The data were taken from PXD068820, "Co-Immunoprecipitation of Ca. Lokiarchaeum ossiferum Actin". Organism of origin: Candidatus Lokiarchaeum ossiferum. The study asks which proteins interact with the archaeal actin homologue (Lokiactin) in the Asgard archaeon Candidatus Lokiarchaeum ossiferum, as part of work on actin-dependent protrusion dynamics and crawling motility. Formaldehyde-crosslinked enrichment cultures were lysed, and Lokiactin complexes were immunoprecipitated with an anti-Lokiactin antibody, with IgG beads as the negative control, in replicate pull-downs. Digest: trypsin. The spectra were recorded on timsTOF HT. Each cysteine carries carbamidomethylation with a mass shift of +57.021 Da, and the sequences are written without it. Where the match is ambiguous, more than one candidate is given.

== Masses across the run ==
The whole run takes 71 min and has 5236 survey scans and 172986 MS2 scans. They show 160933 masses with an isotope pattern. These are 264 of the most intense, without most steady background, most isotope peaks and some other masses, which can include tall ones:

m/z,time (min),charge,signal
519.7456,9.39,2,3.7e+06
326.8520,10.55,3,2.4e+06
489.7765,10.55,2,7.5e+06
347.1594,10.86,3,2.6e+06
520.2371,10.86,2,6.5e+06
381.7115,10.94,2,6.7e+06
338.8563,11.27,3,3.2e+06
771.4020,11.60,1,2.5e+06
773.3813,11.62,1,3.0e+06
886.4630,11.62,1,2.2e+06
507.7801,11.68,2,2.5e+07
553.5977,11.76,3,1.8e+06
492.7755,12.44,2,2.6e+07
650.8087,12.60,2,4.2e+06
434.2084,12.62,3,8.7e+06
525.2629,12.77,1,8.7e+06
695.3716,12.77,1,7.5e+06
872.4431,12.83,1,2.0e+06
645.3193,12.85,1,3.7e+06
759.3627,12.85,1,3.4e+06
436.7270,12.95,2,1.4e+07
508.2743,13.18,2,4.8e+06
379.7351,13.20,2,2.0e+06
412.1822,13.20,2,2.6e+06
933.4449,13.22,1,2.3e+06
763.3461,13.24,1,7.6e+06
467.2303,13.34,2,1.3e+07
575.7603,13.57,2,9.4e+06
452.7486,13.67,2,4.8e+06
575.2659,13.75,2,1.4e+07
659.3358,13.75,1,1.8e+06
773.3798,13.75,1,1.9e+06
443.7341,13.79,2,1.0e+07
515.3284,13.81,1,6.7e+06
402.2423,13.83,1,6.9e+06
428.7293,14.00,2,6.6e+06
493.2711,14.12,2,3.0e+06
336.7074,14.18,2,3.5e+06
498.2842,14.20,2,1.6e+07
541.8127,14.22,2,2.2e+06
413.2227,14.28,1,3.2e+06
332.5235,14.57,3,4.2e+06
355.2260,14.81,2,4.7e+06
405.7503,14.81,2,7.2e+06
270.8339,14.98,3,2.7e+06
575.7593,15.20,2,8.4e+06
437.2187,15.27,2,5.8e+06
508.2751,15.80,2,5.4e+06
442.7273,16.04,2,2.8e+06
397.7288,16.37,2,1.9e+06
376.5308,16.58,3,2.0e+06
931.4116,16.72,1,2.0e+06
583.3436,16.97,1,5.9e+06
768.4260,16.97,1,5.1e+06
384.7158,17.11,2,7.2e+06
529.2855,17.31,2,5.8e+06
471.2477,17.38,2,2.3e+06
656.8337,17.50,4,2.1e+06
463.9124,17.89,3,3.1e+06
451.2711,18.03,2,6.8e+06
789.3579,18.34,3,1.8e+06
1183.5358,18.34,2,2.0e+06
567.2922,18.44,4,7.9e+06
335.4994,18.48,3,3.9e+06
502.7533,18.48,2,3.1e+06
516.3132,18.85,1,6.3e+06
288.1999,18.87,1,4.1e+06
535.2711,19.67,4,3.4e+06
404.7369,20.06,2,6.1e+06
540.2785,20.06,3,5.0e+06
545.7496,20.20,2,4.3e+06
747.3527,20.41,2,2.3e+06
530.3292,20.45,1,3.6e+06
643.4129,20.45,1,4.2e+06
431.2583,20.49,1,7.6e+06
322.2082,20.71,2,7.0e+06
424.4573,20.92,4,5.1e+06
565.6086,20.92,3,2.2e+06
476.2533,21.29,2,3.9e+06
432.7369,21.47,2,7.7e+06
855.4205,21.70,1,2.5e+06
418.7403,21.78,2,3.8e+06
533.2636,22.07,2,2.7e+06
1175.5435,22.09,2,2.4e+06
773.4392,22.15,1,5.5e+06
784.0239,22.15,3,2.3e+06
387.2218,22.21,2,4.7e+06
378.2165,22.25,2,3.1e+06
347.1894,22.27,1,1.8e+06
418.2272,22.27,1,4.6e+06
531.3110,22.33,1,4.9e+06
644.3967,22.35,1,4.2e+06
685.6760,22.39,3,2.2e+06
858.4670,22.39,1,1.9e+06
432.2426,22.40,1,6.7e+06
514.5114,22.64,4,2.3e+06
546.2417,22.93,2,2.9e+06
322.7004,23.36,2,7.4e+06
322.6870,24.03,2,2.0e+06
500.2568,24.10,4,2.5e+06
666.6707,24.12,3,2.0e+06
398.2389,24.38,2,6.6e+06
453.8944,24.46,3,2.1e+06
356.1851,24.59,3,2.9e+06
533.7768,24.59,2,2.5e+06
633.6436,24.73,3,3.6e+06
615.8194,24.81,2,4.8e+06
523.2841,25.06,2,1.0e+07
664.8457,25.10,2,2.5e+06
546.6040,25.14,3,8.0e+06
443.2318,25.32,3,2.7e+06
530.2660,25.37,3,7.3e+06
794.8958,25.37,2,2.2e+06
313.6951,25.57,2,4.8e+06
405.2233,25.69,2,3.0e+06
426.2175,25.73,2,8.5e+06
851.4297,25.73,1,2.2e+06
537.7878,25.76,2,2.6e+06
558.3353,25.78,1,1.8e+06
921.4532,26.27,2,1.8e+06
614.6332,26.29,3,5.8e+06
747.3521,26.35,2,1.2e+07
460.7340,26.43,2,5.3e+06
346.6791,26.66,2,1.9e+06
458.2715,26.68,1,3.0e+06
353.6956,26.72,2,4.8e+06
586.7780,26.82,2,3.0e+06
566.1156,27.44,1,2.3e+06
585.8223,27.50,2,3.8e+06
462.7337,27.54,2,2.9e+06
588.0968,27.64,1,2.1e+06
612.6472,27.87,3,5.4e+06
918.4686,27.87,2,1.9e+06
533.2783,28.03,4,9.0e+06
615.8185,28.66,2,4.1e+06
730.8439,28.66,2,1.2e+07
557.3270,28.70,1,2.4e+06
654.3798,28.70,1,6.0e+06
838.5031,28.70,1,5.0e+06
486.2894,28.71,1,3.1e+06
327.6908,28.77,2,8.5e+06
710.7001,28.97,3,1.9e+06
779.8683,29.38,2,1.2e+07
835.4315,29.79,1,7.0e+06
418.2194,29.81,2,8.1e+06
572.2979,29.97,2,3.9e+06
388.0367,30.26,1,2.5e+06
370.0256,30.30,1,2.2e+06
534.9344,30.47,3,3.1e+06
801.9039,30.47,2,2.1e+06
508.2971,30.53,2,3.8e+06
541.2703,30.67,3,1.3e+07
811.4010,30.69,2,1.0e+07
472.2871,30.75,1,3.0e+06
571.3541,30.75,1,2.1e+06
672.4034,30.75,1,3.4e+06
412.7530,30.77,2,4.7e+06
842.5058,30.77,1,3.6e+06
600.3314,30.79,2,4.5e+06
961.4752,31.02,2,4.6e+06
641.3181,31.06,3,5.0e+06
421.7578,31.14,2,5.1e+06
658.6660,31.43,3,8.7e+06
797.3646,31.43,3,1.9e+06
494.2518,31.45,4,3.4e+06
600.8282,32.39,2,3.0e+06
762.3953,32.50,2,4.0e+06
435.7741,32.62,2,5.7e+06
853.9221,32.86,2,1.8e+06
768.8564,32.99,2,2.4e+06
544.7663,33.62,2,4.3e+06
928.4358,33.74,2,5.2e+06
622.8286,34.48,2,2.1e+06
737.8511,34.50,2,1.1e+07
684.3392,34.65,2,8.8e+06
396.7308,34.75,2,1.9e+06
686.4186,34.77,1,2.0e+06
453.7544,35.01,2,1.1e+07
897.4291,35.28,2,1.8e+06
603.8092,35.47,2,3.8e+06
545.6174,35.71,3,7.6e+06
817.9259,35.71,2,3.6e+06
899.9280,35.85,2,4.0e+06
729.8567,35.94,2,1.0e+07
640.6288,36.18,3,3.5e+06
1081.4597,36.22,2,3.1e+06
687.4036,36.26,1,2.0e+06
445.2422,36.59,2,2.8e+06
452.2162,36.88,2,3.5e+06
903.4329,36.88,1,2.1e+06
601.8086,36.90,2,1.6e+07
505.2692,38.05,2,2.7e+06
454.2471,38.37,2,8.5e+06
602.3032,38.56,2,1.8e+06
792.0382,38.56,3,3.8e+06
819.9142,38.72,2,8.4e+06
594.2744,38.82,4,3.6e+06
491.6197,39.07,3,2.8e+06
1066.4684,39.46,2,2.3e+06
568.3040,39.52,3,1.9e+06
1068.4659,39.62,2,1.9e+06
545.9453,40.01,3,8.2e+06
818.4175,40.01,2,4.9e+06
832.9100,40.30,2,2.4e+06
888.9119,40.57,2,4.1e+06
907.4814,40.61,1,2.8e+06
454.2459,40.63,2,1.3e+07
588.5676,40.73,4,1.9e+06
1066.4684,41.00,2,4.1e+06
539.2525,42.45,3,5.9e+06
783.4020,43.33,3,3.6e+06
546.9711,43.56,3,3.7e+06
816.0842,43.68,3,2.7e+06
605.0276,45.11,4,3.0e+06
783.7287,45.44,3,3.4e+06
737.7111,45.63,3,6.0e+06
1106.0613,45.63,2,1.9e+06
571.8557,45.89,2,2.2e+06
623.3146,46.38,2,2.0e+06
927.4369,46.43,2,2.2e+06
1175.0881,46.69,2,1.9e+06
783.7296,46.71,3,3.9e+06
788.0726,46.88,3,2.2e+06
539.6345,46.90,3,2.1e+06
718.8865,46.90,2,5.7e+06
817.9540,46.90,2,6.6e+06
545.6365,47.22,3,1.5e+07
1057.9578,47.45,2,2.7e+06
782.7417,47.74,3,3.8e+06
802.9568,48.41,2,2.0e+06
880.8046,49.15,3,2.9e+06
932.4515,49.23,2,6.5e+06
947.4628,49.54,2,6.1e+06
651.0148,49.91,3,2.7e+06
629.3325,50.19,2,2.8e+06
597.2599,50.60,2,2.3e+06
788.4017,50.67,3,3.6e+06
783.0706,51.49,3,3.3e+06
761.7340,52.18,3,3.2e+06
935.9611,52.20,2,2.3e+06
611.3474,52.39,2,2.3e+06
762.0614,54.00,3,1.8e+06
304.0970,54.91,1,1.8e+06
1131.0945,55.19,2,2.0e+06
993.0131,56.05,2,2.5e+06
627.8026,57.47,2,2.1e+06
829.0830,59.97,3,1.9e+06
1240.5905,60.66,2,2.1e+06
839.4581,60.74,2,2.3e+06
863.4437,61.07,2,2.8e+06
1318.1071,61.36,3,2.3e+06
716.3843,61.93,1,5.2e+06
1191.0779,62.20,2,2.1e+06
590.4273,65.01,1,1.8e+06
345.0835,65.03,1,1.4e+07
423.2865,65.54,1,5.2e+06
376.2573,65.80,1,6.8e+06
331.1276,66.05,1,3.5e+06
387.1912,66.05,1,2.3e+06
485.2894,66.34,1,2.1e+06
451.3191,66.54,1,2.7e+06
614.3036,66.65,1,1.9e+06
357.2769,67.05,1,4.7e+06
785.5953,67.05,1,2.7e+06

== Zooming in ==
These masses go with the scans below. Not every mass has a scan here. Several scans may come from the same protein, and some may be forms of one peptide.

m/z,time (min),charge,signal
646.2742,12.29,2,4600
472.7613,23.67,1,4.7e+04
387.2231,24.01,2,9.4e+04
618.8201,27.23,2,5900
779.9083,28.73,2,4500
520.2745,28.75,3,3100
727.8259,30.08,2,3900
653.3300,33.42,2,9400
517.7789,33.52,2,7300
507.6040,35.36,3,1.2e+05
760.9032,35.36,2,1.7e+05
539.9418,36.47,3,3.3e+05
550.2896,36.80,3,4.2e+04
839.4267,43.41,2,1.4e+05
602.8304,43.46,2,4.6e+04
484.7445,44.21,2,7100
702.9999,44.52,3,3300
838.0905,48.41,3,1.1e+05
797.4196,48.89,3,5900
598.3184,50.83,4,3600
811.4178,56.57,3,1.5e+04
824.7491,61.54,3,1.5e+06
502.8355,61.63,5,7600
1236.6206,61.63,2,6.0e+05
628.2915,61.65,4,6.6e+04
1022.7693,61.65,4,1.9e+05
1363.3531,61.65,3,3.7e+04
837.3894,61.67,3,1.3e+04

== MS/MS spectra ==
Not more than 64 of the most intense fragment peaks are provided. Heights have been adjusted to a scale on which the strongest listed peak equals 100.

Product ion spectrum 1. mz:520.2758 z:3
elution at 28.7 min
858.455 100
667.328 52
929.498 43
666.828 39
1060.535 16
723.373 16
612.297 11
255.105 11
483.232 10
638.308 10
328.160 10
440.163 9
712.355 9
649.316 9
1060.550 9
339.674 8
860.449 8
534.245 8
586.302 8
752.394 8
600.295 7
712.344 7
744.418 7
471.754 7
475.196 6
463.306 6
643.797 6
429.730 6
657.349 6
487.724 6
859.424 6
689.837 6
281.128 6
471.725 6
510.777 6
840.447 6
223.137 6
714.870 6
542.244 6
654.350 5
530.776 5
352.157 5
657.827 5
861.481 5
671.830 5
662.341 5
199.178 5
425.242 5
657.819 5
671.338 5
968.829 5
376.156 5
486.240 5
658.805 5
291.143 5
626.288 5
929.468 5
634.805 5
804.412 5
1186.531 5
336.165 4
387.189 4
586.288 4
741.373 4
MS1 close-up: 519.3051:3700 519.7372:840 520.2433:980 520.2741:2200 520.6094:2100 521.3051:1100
Assignment: LIGSQMAPVKEEEK
Assignment confidence: almost certain
Peak assignments:
534.245: y4
662.341: y5
858.455: y7
429.730: y7++
929.498: y8
1060.535: y9
530.776: y9++
638.308: y11++
666.828: y12++
723.373: y13++
387.189: y3-H2O
840.447: y7-H2O
586.288: y10-NH3++
657.819: y12-H2O++
714.870: y13-NH3++
199.178: a2
712.355: int PVKEEE
667.328: y12++ isotope

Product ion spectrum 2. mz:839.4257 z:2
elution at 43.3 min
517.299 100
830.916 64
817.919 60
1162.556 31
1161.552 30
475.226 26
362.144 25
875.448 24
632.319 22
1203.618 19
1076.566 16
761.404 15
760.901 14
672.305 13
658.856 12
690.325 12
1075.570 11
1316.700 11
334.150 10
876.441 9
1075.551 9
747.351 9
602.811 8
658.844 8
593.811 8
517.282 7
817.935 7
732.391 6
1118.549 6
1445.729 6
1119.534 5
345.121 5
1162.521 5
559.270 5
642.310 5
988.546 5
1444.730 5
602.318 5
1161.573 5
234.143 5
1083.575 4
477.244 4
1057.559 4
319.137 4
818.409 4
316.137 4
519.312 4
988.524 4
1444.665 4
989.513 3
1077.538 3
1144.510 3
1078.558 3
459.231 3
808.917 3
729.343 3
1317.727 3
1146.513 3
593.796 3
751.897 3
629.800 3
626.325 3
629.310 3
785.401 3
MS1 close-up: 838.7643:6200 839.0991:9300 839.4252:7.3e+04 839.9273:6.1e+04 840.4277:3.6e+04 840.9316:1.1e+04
Assignment: [+43.0058]-NGFIQSLKDDPSVSK
Assignment confidence: highly likely
Peak assignments:
234.143: y2
517.299: y5
632.319: y6
747.351: y7
875.448: y8
988.524: y9
1075.570: y10
1203.618: y11
602.318: y11++
1316.700: y12
658.856: y12++
732.391: y13++
760.901: y14++
362.144: b3
475.226: b4
690.325: b6
1161.552: b10
629.800: b11++
1444.730: b13
729.343: y7-H2O
1057.559: y10-H2O
593.796: y11-NH3++
751.897: y14-H2O++
345.121: b3-NH3
672.305: b6-H2O
785.401: b7-H2O
1144.510: b10-NH3
334.150: a3
830.916: prec-NH3++
761.404: y14++ isotope
1162.556: b10 isotope
1445.729: b13 isotope

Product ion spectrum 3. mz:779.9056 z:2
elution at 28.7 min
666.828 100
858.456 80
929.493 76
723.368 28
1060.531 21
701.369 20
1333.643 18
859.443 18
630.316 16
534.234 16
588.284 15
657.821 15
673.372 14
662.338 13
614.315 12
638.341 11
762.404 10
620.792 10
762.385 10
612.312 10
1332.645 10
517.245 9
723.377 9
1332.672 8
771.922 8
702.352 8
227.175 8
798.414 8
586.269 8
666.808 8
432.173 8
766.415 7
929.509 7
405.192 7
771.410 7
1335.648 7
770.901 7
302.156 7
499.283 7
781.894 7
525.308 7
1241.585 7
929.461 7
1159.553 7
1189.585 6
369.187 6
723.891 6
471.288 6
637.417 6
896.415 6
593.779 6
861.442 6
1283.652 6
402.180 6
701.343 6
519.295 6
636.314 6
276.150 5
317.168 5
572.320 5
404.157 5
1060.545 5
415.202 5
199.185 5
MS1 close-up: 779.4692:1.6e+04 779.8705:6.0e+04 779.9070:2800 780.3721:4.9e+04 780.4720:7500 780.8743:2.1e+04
Same neutral mass as scan 1, in a different charge state and at about the same time. The peaks in common include that scan's y4, y5, y7, y8, y9, y12++ and y13++.
Assignment: LIGSQMAPVKEEEK
Assignment confidence: almost certain
Peak assignments:
405.192: y3
534.234: y4
662.338: y5
858.456: y7
929.493: y8
1060.531: y9
1332.645: y12
666.828: y12++
723.368: y13++
227.175: b2
499.283: b5
630.316: b6
701.369: b7
798.414: b8
1283.652: b12
657.821: y12-H2O++
612.312: b6-H2O
471.288: a5
673.372: a7
770.901: prec-H2O++
771.410: prec-NH3++
404.157: int GSQM

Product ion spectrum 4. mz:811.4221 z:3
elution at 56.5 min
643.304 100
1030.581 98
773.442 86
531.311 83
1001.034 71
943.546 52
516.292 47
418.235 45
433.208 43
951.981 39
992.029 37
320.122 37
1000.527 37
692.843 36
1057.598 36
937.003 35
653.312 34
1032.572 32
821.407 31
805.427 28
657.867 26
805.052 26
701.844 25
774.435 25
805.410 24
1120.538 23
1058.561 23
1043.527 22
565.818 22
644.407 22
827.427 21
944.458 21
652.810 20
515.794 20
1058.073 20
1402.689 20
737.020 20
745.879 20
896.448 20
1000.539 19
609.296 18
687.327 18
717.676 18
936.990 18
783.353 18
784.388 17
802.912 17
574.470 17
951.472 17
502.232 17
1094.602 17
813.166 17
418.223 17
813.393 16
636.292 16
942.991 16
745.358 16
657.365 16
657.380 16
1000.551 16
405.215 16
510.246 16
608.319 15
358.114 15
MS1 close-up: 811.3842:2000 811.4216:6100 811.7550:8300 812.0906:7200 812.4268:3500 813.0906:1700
Assignment: NGFIQSLKDDPSVSK[+43.0058]EILAEAK
Assignment confidence: less likely
Peak assignments:
418.235: y4
531.311: y5
644.407: y6
773.442: y7
516.292: y9++
565.818: y10++
657.867: y12++
937.003: y17++
1001.034: y18++
951.472: b17++
1043.527: b19++
992.029: y18-H2O++
643.304: b12-NH3++
692.843: b13-NH3++
821.407: b15-H2O++
805.427: prec-H2O+++

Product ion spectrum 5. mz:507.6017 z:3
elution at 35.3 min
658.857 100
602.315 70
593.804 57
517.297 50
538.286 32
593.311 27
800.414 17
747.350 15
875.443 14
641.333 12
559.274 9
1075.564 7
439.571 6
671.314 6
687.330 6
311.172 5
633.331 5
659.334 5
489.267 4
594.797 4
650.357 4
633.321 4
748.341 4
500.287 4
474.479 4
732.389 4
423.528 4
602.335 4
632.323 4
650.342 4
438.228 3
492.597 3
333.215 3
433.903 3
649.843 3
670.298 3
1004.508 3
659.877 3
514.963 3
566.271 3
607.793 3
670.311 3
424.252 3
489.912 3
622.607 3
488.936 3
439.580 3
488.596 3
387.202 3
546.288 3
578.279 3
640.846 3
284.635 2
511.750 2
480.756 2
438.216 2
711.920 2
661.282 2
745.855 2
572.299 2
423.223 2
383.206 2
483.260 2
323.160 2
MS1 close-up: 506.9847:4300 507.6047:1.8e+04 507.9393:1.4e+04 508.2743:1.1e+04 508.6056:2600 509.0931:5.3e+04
Against scan 2, this peptide measures about 157.05 Da lighter. The peaks in common include scan 2's y5, y6, y7, y8, y10, y11++, y12++ and y13++. Moved by the same mass: scan 2's b10 to 1004.508 (b9 here).
Assignment: GFIQSLKDDPSVSK
Assignment confidence: almost certain
Peak assignments:
333.215: y3
517.297: y5
632.323: y6
747.350: y7
875.443: y8
438.228: y8++
1075.564: y10
538.286: y10++
602.315: y11++
658.857: y12++
439.571: y12+++
732.389: y13++
488.596: y13+++
1004.508: b9
594.797: b11++
593.311: y11-H2O++
593.804: y11-NH3++
649.843: y12-H2O++
650.342: y12-NH3++

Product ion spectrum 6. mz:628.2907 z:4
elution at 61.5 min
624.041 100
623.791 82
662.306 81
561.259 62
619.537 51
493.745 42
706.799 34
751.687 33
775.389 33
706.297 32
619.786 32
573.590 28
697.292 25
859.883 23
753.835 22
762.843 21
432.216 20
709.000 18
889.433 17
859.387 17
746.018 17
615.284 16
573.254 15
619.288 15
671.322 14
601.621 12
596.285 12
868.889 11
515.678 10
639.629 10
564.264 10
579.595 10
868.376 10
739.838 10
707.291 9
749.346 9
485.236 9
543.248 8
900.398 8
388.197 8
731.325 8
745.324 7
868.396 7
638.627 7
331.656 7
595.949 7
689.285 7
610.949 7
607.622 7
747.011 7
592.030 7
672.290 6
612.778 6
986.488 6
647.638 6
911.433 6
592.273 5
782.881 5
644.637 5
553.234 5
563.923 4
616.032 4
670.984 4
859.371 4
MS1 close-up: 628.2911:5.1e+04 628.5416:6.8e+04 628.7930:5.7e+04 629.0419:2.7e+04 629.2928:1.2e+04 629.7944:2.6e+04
Assignment: EQQNAFYEILHLPNLTEEQR + a calcium ion in place of two protons (+37.947 Da) (site open)
Assignment confidence: highly likely
Peak assignments:
432.216: y3
561.259: y4
662.306: y5
331.656: y5++
775.389: y6
388.197: y6++
889.433: y7
986.488: y8
493.745: y8++
670.984: y16+++
709.000: y17+++
751.687: y18+++
706.297: b11++
762.843: b12++
868.376: b14++
543.248: y4-H2O
485.236: y8-NH3++
553.234: b5-H2O
697.292: b11-H2O++
753.835: b12-H2O++
859.387: b14-H2O++
623.791: prec-H2O++++
624.041: prec-NH3++++
706.799: b11++ isotope
859.883: b14-H2O++ isotope

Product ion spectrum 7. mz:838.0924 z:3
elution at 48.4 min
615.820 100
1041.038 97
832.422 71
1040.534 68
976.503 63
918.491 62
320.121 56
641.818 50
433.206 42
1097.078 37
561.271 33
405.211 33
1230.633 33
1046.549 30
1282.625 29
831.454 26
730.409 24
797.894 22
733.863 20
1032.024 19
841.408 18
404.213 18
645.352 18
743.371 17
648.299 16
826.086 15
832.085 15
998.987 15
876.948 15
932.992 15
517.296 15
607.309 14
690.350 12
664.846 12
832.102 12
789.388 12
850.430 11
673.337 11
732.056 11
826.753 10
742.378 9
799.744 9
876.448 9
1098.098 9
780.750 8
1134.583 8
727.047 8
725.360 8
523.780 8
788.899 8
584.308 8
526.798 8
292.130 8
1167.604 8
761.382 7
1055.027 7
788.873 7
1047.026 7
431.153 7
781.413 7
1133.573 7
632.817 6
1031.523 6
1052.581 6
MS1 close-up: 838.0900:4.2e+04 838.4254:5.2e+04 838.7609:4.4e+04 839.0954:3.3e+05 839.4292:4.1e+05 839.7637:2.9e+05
Assignment: no reliable match

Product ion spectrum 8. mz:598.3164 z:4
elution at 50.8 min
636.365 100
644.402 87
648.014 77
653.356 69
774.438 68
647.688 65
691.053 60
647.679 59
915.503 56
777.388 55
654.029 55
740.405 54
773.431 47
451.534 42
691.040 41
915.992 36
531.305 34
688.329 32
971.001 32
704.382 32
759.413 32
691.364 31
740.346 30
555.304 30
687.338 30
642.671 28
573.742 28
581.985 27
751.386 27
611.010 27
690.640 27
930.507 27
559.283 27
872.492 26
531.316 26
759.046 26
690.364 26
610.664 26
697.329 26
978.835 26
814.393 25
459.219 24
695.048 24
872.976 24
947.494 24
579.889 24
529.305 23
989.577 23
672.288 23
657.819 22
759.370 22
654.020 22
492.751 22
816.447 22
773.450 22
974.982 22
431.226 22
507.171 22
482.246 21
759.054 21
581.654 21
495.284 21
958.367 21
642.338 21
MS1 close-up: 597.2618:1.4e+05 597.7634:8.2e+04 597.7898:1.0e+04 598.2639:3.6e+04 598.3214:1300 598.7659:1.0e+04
Assignment: N[+0.9840]GFIQSLKDDPSVSKEILAEAK
Assignment confidence: about even
Runners-up: NGFIQ[+0.9840]SLKDDPSVSKEILAEAK, less likely; NGFIQSLKDDPSVSKEILAEAK isolated at M+1, less likely
Peak assignments, assuming the first:
531.316: y5
644.402: y6
773.450: y7
636.365: y12++
751.386: y14++
581.654: y16+++
915.503: y17++
610.664: y17+++
653.356: y18+++
691.053: y19+++
555.304: y20++++
971.001: y18-NH3++
581.985: y16+++ isotope

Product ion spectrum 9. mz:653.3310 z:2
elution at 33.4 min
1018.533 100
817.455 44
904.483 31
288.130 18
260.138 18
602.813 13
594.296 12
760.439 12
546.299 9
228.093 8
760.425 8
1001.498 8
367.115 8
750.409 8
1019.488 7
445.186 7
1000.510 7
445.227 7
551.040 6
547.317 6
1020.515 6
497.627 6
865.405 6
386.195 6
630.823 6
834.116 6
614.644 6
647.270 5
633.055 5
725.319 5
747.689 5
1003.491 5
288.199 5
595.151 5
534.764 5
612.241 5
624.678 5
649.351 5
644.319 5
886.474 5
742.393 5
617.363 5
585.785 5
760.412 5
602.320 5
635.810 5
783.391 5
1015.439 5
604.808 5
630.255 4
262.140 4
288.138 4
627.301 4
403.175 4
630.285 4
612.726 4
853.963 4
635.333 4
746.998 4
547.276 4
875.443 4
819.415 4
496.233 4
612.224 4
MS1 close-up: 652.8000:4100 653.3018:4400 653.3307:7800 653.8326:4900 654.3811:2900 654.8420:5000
Assignment: TWNSGTLTNGVR
Assignment confidence: almost certain
Peak assignments:
546.299: y5
760.425: y7
817.455: y8
904.483: y9
1018.533: y10
602.813: y11++
288.138: b2
647.270: b6
886.474: y9-H2O
1000.510: y10-H2O
1001.498: y10-NH3
594.296: y11-NH3++
630.255: b6-NH3
1015.439: b10-NH3
260.138: a2
644.319: prec-H2O++
445.186: int WNSG

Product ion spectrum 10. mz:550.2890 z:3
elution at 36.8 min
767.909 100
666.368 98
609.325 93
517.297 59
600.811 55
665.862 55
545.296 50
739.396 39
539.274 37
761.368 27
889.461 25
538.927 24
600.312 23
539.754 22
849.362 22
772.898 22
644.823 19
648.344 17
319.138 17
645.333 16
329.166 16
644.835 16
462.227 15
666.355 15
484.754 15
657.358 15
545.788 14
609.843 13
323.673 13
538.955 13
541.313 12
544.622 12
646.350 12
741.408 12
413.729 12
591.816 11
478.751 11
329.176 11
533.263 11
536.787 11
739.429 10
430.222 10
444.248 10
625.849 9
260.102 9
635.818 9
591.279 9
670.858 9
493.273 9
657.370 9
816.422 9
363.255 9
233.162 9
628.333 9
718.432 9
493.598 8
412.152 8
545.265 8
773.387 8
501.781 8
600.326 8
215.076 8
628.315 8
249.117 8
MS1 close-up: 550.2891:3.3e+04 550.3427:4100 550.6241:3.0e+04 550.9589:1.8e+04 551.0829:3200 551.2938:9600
Assignment: unassigned

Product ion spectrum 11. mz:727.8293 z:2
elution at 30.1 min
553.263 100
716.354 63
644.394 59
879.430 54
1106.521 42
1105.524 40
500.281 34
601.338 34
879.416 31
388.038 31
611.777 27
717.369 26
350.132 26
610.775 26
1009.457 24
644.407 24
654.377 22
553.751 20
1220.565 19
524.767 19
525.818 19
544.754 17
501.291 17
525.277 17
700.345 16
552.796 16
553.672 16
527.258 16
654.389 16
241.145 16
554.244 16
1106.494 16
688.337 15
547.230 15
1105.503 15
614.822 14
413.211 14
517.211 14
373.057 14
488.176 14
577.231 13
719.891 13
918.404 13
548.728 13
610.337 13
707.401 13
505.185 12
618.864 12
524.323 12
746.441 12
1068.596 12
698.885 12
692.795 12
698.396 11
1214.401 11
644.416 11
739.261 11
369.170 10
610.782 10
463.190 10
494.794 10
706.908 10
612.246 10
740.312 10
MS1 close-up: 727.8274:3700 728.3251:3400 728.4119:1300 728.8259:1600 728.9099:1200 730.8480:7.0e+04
Assignment: AYDPEYDTPVER
Assignment confidence: almost certain
Peak assignments:
500.281: y4
601.338: y5
716.354: y6
879.416: y7
1105.524: y9
553.263: y9++
1220.565: y10
610.775: y10++
350.132: b3
544.754: y9-NH3++
1106.521: y9 isotope

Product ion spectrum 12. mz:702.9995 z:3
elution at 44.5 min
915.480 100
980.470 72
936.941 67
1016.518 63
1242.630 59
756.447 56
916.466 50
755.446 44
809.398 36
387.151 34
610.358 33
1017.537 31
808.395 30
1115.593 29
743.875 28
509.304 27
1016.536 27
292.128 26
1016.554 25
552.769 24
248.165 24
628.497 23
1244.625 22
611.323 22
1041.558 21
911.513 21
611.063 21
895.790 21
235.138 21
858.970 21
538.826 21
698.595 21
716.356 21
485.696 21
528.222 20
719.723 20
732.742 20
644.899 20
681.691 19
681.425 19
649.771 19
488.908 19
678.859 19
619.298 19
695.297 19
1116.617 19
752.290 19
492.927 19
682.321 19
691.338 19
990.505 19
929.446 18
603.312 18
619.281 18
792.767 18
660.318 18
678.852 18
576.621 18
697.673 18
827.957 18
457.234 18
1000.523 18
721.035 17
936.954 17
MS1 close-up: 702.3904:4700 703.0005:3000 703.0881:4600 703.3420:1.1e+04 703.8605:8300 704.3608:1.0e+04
Assignment: FSEQEMLSDETLSTSFKK
Assignment confidence: almost certain
Peak assignments:
509.304: y4
610.358: y5
911.513: y8
1242.630: y11
743.875: y13++
808.395: y14++
936.954: y16++
980.470: y17++
752.290: b6

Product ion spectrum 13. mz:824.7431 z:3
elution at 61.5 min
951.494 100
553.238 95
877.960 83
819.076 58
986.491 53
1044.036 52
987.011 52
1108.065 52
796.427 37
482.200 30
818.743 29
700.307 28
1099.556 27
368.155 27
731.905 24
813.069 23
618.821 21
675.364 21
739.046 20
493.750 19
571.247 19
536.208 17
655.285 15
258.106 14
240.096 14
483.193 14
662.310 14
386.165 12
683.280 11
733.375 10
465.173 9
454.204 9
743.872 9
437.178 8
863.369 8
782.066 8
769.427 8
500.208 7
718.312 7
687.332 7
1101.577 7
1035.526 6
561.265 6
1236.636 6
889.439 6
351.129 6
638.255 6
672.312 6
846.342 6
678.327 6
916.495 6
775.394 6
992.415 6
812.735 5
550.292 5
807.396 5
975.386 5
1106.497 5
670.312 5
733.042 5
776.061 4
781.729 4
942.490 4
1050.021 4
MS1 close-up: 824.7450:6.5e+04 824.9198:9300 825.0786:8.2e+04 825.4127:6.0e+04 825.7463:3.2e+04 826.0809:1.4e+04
Relative to scan 6, the neutral mass is about 37.93 Da lighter. The peaks in common include that scan's y4, y5, y6, y7, y8 and y8++. Moved by the same mass, divided by the ion's charge: scan 6's b11++ to 687.332, b12++ to 743.872, y18+++ to 739.046.
Assignment: EQQNAFYEILHLPNLTEEQR
Assignment confidence: almost certain
Peak assignments:
561.265: y4
662.310: y5
775.394: y6
889.439: y7
986.491: y8
493.750: y8++
550.292: y9++
1236.636: y10
618.821: y10++
675.364: y11++
731.905: y12++
796.427: y13++
877.960: y14++
951.494: y15++
987.011: y16++
1044.036: y17++
1108.065: y18++
739.046: y18+++
781.729: y19+++
258.106: b2
386.165: b3
500.208: b4
571.247: b5
718.312: b6
687.332: b11++
743.872: b12++
942.490: y15-H2O++
1035.526: y17-NH3++
240.096: b2-H2O
368.155: b3-H2O
482.200: b4-H2O
553.238: b5-H2O
700.307: b6-H2O
863.369: b7-H2O
992.415: b8-H2O
678.327: b11-H2O++
818.743: prec-H2O+++
819.076: prec-NH3+++
782.066: y19+++ isotope

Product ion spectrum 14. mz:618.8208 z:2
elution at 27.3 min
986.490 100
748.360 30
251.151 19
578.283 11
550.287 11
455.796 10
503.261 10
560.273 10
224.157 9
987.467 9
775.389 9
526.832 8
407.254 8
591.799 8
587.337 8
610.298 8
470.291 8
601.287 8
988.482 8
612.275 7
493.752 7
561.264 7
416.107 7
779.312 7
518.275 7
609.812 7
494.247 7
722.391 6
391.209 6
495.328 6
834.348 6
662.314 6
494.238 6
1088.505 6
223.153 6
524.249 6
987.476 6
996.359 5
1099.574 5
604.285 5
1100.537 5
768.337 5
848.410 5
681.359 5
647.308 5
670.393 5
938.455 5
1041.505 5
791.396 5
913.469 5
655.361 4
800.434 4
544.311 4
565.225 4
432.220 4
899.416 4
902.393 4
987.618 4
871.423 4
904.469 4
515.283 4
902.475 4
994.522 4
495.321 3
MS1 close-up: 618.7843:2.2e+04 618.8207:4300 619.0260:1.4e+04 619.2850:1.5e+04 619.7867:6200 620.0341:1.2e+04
Relative to scan 13, the neutral mass is about 1235.58 Da lighter. The peaks in common include scan 13's y4, y5, y6, y8, y8++ and y9++.
Assignment: HLPNLTEEQR
Assignment confidence: almost certain
Peak assignments:
432.220: y3
561.264: y4
662.314: y5
775.389: y6
986.490: y8
493.752: y8++
1099.574: y9
550.287: y9++
251.151: b2
871.423: y7-H2O
223.153: a2
609.812: prec-H2O++

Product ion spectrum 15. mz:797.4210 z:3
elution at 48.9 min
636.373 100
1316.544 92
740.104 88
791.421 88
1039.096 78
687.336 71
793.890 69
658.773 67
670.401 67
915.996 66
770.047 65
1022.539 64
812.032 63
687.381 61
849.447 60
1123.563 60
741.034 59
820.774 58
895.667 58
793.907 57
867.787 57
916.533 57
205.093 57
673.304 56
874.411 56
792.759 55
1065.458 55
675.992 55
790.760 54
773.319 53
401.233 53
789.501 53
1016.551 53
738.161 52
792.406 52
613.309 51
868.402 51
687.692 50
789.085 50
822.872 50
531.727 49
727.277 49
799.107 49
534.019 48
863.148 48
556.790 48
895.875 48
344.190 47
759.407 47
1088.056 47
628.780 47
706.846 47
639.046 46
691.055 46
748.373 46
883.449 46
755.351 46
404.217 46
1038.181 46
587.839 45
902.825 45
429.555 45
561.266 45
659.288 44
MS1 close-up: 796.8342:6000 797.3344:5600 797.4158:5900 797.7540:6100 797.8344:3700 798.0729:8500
Assignment: not identified

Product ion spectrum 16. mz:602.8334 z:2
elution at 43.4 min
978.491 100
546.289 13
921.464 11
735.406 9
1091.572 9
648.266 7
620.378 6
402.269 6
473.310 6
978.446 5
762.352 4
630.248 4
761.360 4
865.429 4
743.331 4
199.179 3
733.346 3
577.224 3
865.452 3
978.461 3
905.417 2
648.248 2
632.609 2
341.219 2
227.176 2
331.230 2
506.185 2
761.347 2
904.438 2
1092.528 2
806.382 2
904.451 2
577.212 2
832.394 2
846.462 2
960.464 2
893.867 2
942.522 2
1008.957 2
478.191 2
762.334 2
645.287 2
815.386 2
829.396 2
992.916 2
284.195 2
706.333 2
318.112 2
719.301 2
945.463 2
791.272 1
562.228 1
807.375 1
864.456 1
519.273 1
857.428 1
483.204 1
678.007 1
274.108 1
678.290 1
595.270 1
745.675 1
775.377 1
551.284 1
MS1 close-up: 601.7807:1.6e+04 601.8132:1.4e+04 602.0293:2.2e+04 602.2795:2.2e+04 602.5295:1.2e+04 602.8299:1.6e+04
Assignment: IIGGEDGFVKGL
Assignment confidence: almost certain
Peak assignments:
620.378: y6
735.406: y7
864.456: y8
921.464: y9
978.491: y10
1091.572: y11
546.289: y11++
227.176: b2
284.195: b3
341.219: b4
904.438: y9-NH3
199.179: a2

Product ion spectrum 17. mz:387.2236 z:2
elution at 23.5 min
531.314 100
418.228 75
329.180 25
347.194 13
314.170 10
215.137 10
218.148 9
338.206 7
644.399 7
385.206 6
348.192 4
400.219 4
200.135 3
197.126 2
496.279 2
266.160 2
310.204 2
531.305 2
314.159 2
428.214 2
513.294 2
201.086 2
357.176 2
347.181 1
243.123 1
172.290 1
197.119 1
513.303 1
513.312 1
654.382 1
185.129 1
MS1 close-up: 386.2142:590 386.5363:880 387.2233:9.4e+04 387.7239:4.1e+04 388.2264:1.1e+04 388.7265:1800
Assignment: EILAEAK
Assignment confidence: almost certain
Peak assignments:
218.148: y2
347.194: y3
418.228: y4
531.314: y5
266.160: y5++
644.399: y6
329.180: y3-H2O
400.219: y4-H2O
513.303: y5-H2O
338.206: b3-H2O
215.137: a2
185.129: int LA
201.086: int AE
314.170: int LAE
385.206: int LAEA

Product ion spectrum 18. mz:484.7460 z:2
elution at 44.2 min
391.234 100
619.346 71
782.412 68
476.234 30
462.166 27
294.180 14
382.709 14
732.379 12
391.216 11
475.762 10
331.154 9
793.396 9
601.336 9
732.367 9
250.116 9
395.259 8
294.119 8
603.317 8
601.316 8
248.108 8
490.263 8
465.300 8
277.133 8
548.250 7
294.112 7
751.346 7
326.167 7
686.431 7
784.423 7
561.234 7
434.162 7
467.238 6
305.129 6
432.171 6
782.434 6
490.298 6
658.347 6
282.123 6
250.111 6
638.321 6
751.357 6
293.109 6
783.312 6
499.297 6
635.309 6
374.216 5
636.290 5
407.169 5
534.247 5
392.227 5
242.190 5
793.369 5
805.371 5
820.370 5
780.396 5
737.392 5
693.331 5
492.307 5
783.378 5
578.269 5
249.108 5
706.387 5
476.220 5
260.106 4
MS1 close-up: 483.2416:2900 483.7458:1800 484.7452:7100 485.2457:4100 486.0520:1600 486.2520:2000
Assignment: WYEVPFK
Assignment confidence: almost certain
Peak assignments:
294.180: y2
391.234: y3
490.298: y4
619.346: y5
782.412: y6
578.269: b4
601.336: y5-H2O
382.709: y6-H2O++
476.234: prec-NH3++

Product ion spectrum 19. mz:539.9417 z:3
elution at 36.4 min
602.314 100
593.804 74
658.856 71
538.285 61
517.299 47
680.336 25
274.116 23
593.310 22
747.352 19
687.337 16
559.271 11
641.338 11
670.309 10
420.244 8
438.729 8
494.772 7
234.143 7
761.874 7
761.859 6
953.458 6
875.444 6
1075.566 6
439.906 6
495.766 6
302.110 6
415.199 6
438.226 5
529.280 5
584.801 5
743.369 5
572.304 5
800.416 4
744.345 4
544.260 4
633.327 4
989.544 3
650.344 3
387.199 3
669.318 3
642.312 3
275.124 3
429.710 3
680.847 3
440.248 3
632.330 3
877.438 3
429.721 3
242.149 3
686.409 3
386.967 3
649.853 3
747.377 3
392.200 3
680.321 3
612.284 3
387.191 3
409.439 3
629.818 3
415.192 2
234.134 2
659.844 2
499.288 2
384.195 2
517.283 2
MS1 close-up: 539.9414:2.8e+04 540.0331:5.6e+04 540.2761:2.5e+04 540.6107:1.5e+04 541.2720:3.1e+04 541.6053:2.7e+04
Compared with scan 2, the neutral mass is about 60.03 Da lighter. The peaks in common include that scan's y2, y5, y6, y7, y8, y10, y11++ and y12++. Moved by the same mass: scan 2's b3 to 302.110, b4 to 415.199.
Assignment: N[-17.0265]GFIQSLKDDPSVSK
Assignment confidence: more likely than not
Peak assignments:
234.143: y2
420.244: y4
517.299: y5
632.330: y6
747.352: y7
875.444: y8
438.226: y8++
494.772: y9++
1075.566: y10
538.285: y10++
602.314: y11++
658.856: y12++
302.110: b3
415.199: b4
743.369: b7
499.288: y5-H2O
429.710: y8-NH3++
529.280: y10-H2O++
593.310: y11-H2O++
593.804: y11-NH3++
649.853: y12-H2O++
650.344: y12-NH3++
612.284: b6-H2O
274.116: a3
242.149: int IQ

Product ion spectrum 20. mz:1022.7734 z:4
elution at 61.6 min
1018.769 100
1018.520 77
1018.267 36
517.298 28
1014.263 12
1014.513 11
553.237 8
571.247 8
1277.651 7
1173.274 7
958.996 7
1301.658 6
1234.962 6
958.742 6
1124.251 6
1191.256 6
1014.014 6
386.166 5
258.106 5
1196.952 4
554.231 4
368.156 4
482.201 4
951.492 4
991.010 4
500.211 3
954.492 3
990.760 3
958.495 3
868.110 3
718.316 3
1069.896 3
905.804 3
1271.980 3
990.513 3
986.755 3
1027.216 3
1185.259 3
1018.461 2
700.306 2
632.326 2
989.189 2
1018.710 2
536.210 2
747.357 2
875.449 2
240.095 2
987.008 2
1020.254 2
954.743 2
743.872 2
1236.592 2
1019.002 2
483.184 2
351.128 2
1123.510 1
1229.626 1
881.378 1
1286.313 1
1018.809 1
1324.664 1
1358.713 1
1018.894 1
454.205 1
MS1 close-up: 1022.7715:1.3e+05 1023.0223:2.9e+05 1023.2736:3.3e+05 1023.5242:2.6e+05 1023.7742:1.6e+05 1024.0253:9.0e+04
Compared with scan 13, this peptide measures about 1615.86 Da heavier. The peaks in common include that scan's b2, b3, b4, b5, b6 and b12++. Moved by the same mass, divided by the ion's charge: that scan's y8++ to 1301.658 (y23++ here), y18+++ to 1277.651 (y33+++ here).
Assignment: EQQNAFYEILHLPNLTEEQRNGFIQSLKDDPSVSK
Assignment confidence: highly likely
Peak assignments:
517.298: y5
632.326: y6
747.357: y7
875.449: y8
1301.658: y23++
868.110: y23+++
905.804: y24+++
951.492: y25+++
989.189: y26+++
1069.896: y28+++
1124.251: y29+++
1173.274: y30+++
1196.952: y31+++
1234.962: y32+++
1277.651: y33+++
958.495: y33++++
258.106: b2
386.166: b3
500.211: b4
571.247: b5
718.316: b6
881.378: b7
1123.510: b9
1236.592: b10
743.872: b12++
1191.256: b30+++
368.156: b3-H2O
482.201: b4-H2O
483.184: b4-NH3
553.237: b5-H2O
700.306: b6-H2O
1018.267: prec-H2O++++
1018.520: prec-NH3++++
958.742: y33++++ isotope
958.996: y33++++ 2nd isotope
1018.769: prec-NH3++++ isotope

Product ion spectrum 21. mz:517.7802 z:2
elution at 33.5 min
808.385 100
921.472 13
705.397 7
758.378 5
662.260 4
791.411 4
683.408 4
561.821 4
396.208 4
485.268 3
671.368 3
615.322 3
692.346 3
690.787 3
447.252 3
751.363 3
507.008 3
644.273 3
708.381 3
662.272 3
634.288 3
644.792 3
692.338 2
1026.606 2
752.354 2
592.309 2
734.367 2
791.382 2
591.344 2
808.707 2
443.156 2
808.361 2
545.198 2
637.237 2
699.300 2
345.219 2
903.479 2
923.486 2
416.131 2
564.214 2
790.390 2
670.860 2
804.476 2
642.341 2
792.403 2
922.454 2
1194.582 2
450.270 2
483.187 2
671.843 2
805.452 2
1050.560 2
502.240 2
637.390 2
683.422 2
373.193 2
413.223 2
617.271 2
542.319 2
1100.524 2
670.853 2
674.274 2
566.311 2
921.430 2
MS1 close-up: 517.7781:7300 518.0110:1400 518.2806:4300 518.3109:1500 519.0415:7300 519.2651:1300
Against scan 16, this peptide measures about 170.11 Da lighter. Moved by the same mass: that scan's y6 to 450.270 (y4 here), y9 to 751.363 (y7 here), y10 to 808.385 (y8 here), y11 to 921.472 (y9 here).
Assignment: IIGGEDGFVK
Assignment confidence: highly likely
Peak assignments:
450.270: y4
751.363: y7
808.385: y8
921.472: y9

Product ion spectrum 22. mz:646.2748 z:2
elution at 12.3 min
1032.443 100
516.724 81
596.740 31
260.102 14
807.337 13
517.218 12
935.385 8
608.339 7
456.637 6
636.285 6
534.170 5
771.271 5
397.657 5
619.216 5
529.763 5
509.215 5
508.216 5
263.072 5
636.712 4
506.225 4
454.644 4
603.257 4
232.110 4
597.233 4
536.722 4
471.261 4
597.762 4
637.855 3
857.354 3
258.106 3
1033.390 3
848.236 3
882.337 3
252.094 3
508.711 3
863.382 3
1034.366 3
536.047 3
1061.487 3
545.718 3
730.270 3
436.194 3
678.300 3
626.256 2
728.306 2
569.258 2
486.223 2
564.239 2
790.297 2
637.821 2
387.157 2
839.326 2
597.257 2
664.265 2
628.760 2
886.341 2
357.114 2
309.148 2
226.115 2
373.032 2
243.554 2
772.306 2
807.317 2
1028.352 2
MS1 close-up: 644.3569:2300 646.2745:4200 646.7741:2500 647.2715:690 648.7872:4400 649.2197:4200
Assignment: VCPQENQCEK
Assignment confidence: almost certain
Peak assignments:
436.194: y3
564.239: y4
678.300: y5
807.337: y6
935.385: y7
1032.443: y8
516.724: y8++
596.740: y9++
260.102: b2
728.306: b6
790.297: y6-NH3
508.216: y8-NH3++
597.233: b5-NH3
839.326: b7-NH3
232.110: a2

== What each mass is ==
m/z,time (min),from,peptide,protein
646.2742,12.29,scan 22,VCPQENQCEK,Sulfide dehydrogenase subunit alpha (A0ABY6HUQ2)
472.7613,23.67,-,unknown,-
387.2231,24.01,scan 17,EILAEAK,"spa of Staphylococcus aureus, a contaminant"
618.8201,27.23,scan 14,HLPNLTEEQR,"spa of Staphylococcus aureus, a contaminant"
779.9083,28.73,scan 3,LIGSQMAPVKEEEK,MPN domain-containing protein (A0ABY6HT66)
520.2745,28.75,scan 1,LIGSQMAPVKEEEK,MPN domain-containing protein (A0ABY6HT66)
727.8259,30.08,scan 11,AYDPEYDTPVER,Sulfide dehydrogenase subunit alpha (A0ABY6HUQ2)
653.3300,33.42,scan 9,TWNSGTLTNGVR,-
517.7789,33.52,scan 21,IIGGEDGFVK,Sulfide dehydrogenase subunit alpha (A0ABY6HUQ2)
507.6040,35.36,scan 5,GFIQSLKDDPSVSK,"spa of Staphylococcus aureus, a contaminant"
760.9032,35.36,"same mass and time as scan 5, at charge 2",GFIQSLKDDPSVSK,"spa of Staphylococcus aureus, a contaminant"
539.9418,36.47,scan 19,N[-17.0265]GFIQSLKDDPSVSK (uncertain),"spa of Staphylococcus aureus, a contaminant, if the peptide is right"
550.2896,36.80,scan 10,unknown,-
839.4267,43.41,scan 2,[+43.0058]-NGFIQSLKDDPSVSK,"spa of Staphylococcus aureus, a contaminant"
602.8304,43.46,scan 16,IIGGEDGFVKGL,Sulfide dehydrogenase subunit alpha (A0ABY6HUQ2)
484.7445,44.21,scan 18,WYEVPFK,MPN domain-containing protein (A0ABY6HT66)
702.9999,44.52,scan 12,FSEQEMLSDETLSTSFKK,MPN domain-containing protein (A0ABY6HT66)
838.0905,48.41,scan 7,unknown,-
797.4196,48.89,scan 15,unknown,-
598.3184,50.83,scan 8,N[+0.9840]GFIQSLKDDPSVSKEILAEAK (uncertain),"spa of Staphylococcus aureus, a contaminant, if the peptide is right"
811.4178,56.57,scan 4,NGFIQSLKDDPSVSK[+43.0058]EILAEAK (only a guess),"spa of Staphylococcus aureus, a contaminant, if the peptide is right"
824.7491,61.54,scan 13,EQQNAFYEILHLPNLTEEQR,"spa of Staphylococcus aureus, a contaminant"
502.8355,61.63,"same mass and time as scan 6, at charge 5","EQQNAFYEILHLPNLTEEQR and a calcium ion in place of two protons (+37.947 Da), position not fixed by the fragments","spa of Staphylococcus aureus, a contaminant"
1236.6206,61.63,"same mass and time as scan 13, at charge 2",EQQNAFYEILHLPNLTEEQR,"spa of Staphylococcus aureus, a contaminant"
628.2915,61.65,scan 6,"EQQNAFYEILHLPNLTEEQR, carrying a calcium ion in place of two protons (+37.947 Da) at an undetermined site","spa of Staphylococcus aureus, a contaminant"
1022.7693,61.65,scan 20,EQQNAFYEILHLPNLTEEQRNGFIQSLKDDPSVSK,"spa of Staphylococcus aureus, a contaminant"
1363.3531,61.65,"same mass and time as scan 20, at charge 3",EQQNAFYEILHLPNLTEEQRNGFIQSLKDDPSVSK,"spa of Staphylococcus aureus, a contaminant"
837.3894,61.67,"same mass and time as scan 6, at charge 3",EQQNAFYEILHLPNLTEEQR with a calcium ion in place of two protons (+37.947 Da); the site is not settled,"spa of Staphylococcus aureus, a contaminant"

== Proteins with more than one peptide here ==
- Scans 1, 3, 12 and 18: 3 peptides of MPN domain-containing protein (NEF87_002993, A0ABY6HT66). These scans cover residues 51-68, 82-95 and 240-246 of its 278 residues.
- Scans 2, 5, 6, 13, 14, 17 and 20: 6 peptides of Immunoglobulin G-binding protein A (spa, P38507, Staphylococcus aureus), a common contaminant. These scans cover residues 277-318 of its 508 residues. Scans 4, 8 and 19 may belong here too.
- Scans 11, 16, 21 and 22: 4 peptides of Sulfide dehydrogenase subunit alpha (NEF87_003529, A0ABY6HUQ2). These scans cover residues 94-103, 275-286 and 351-362 of its 472 residues.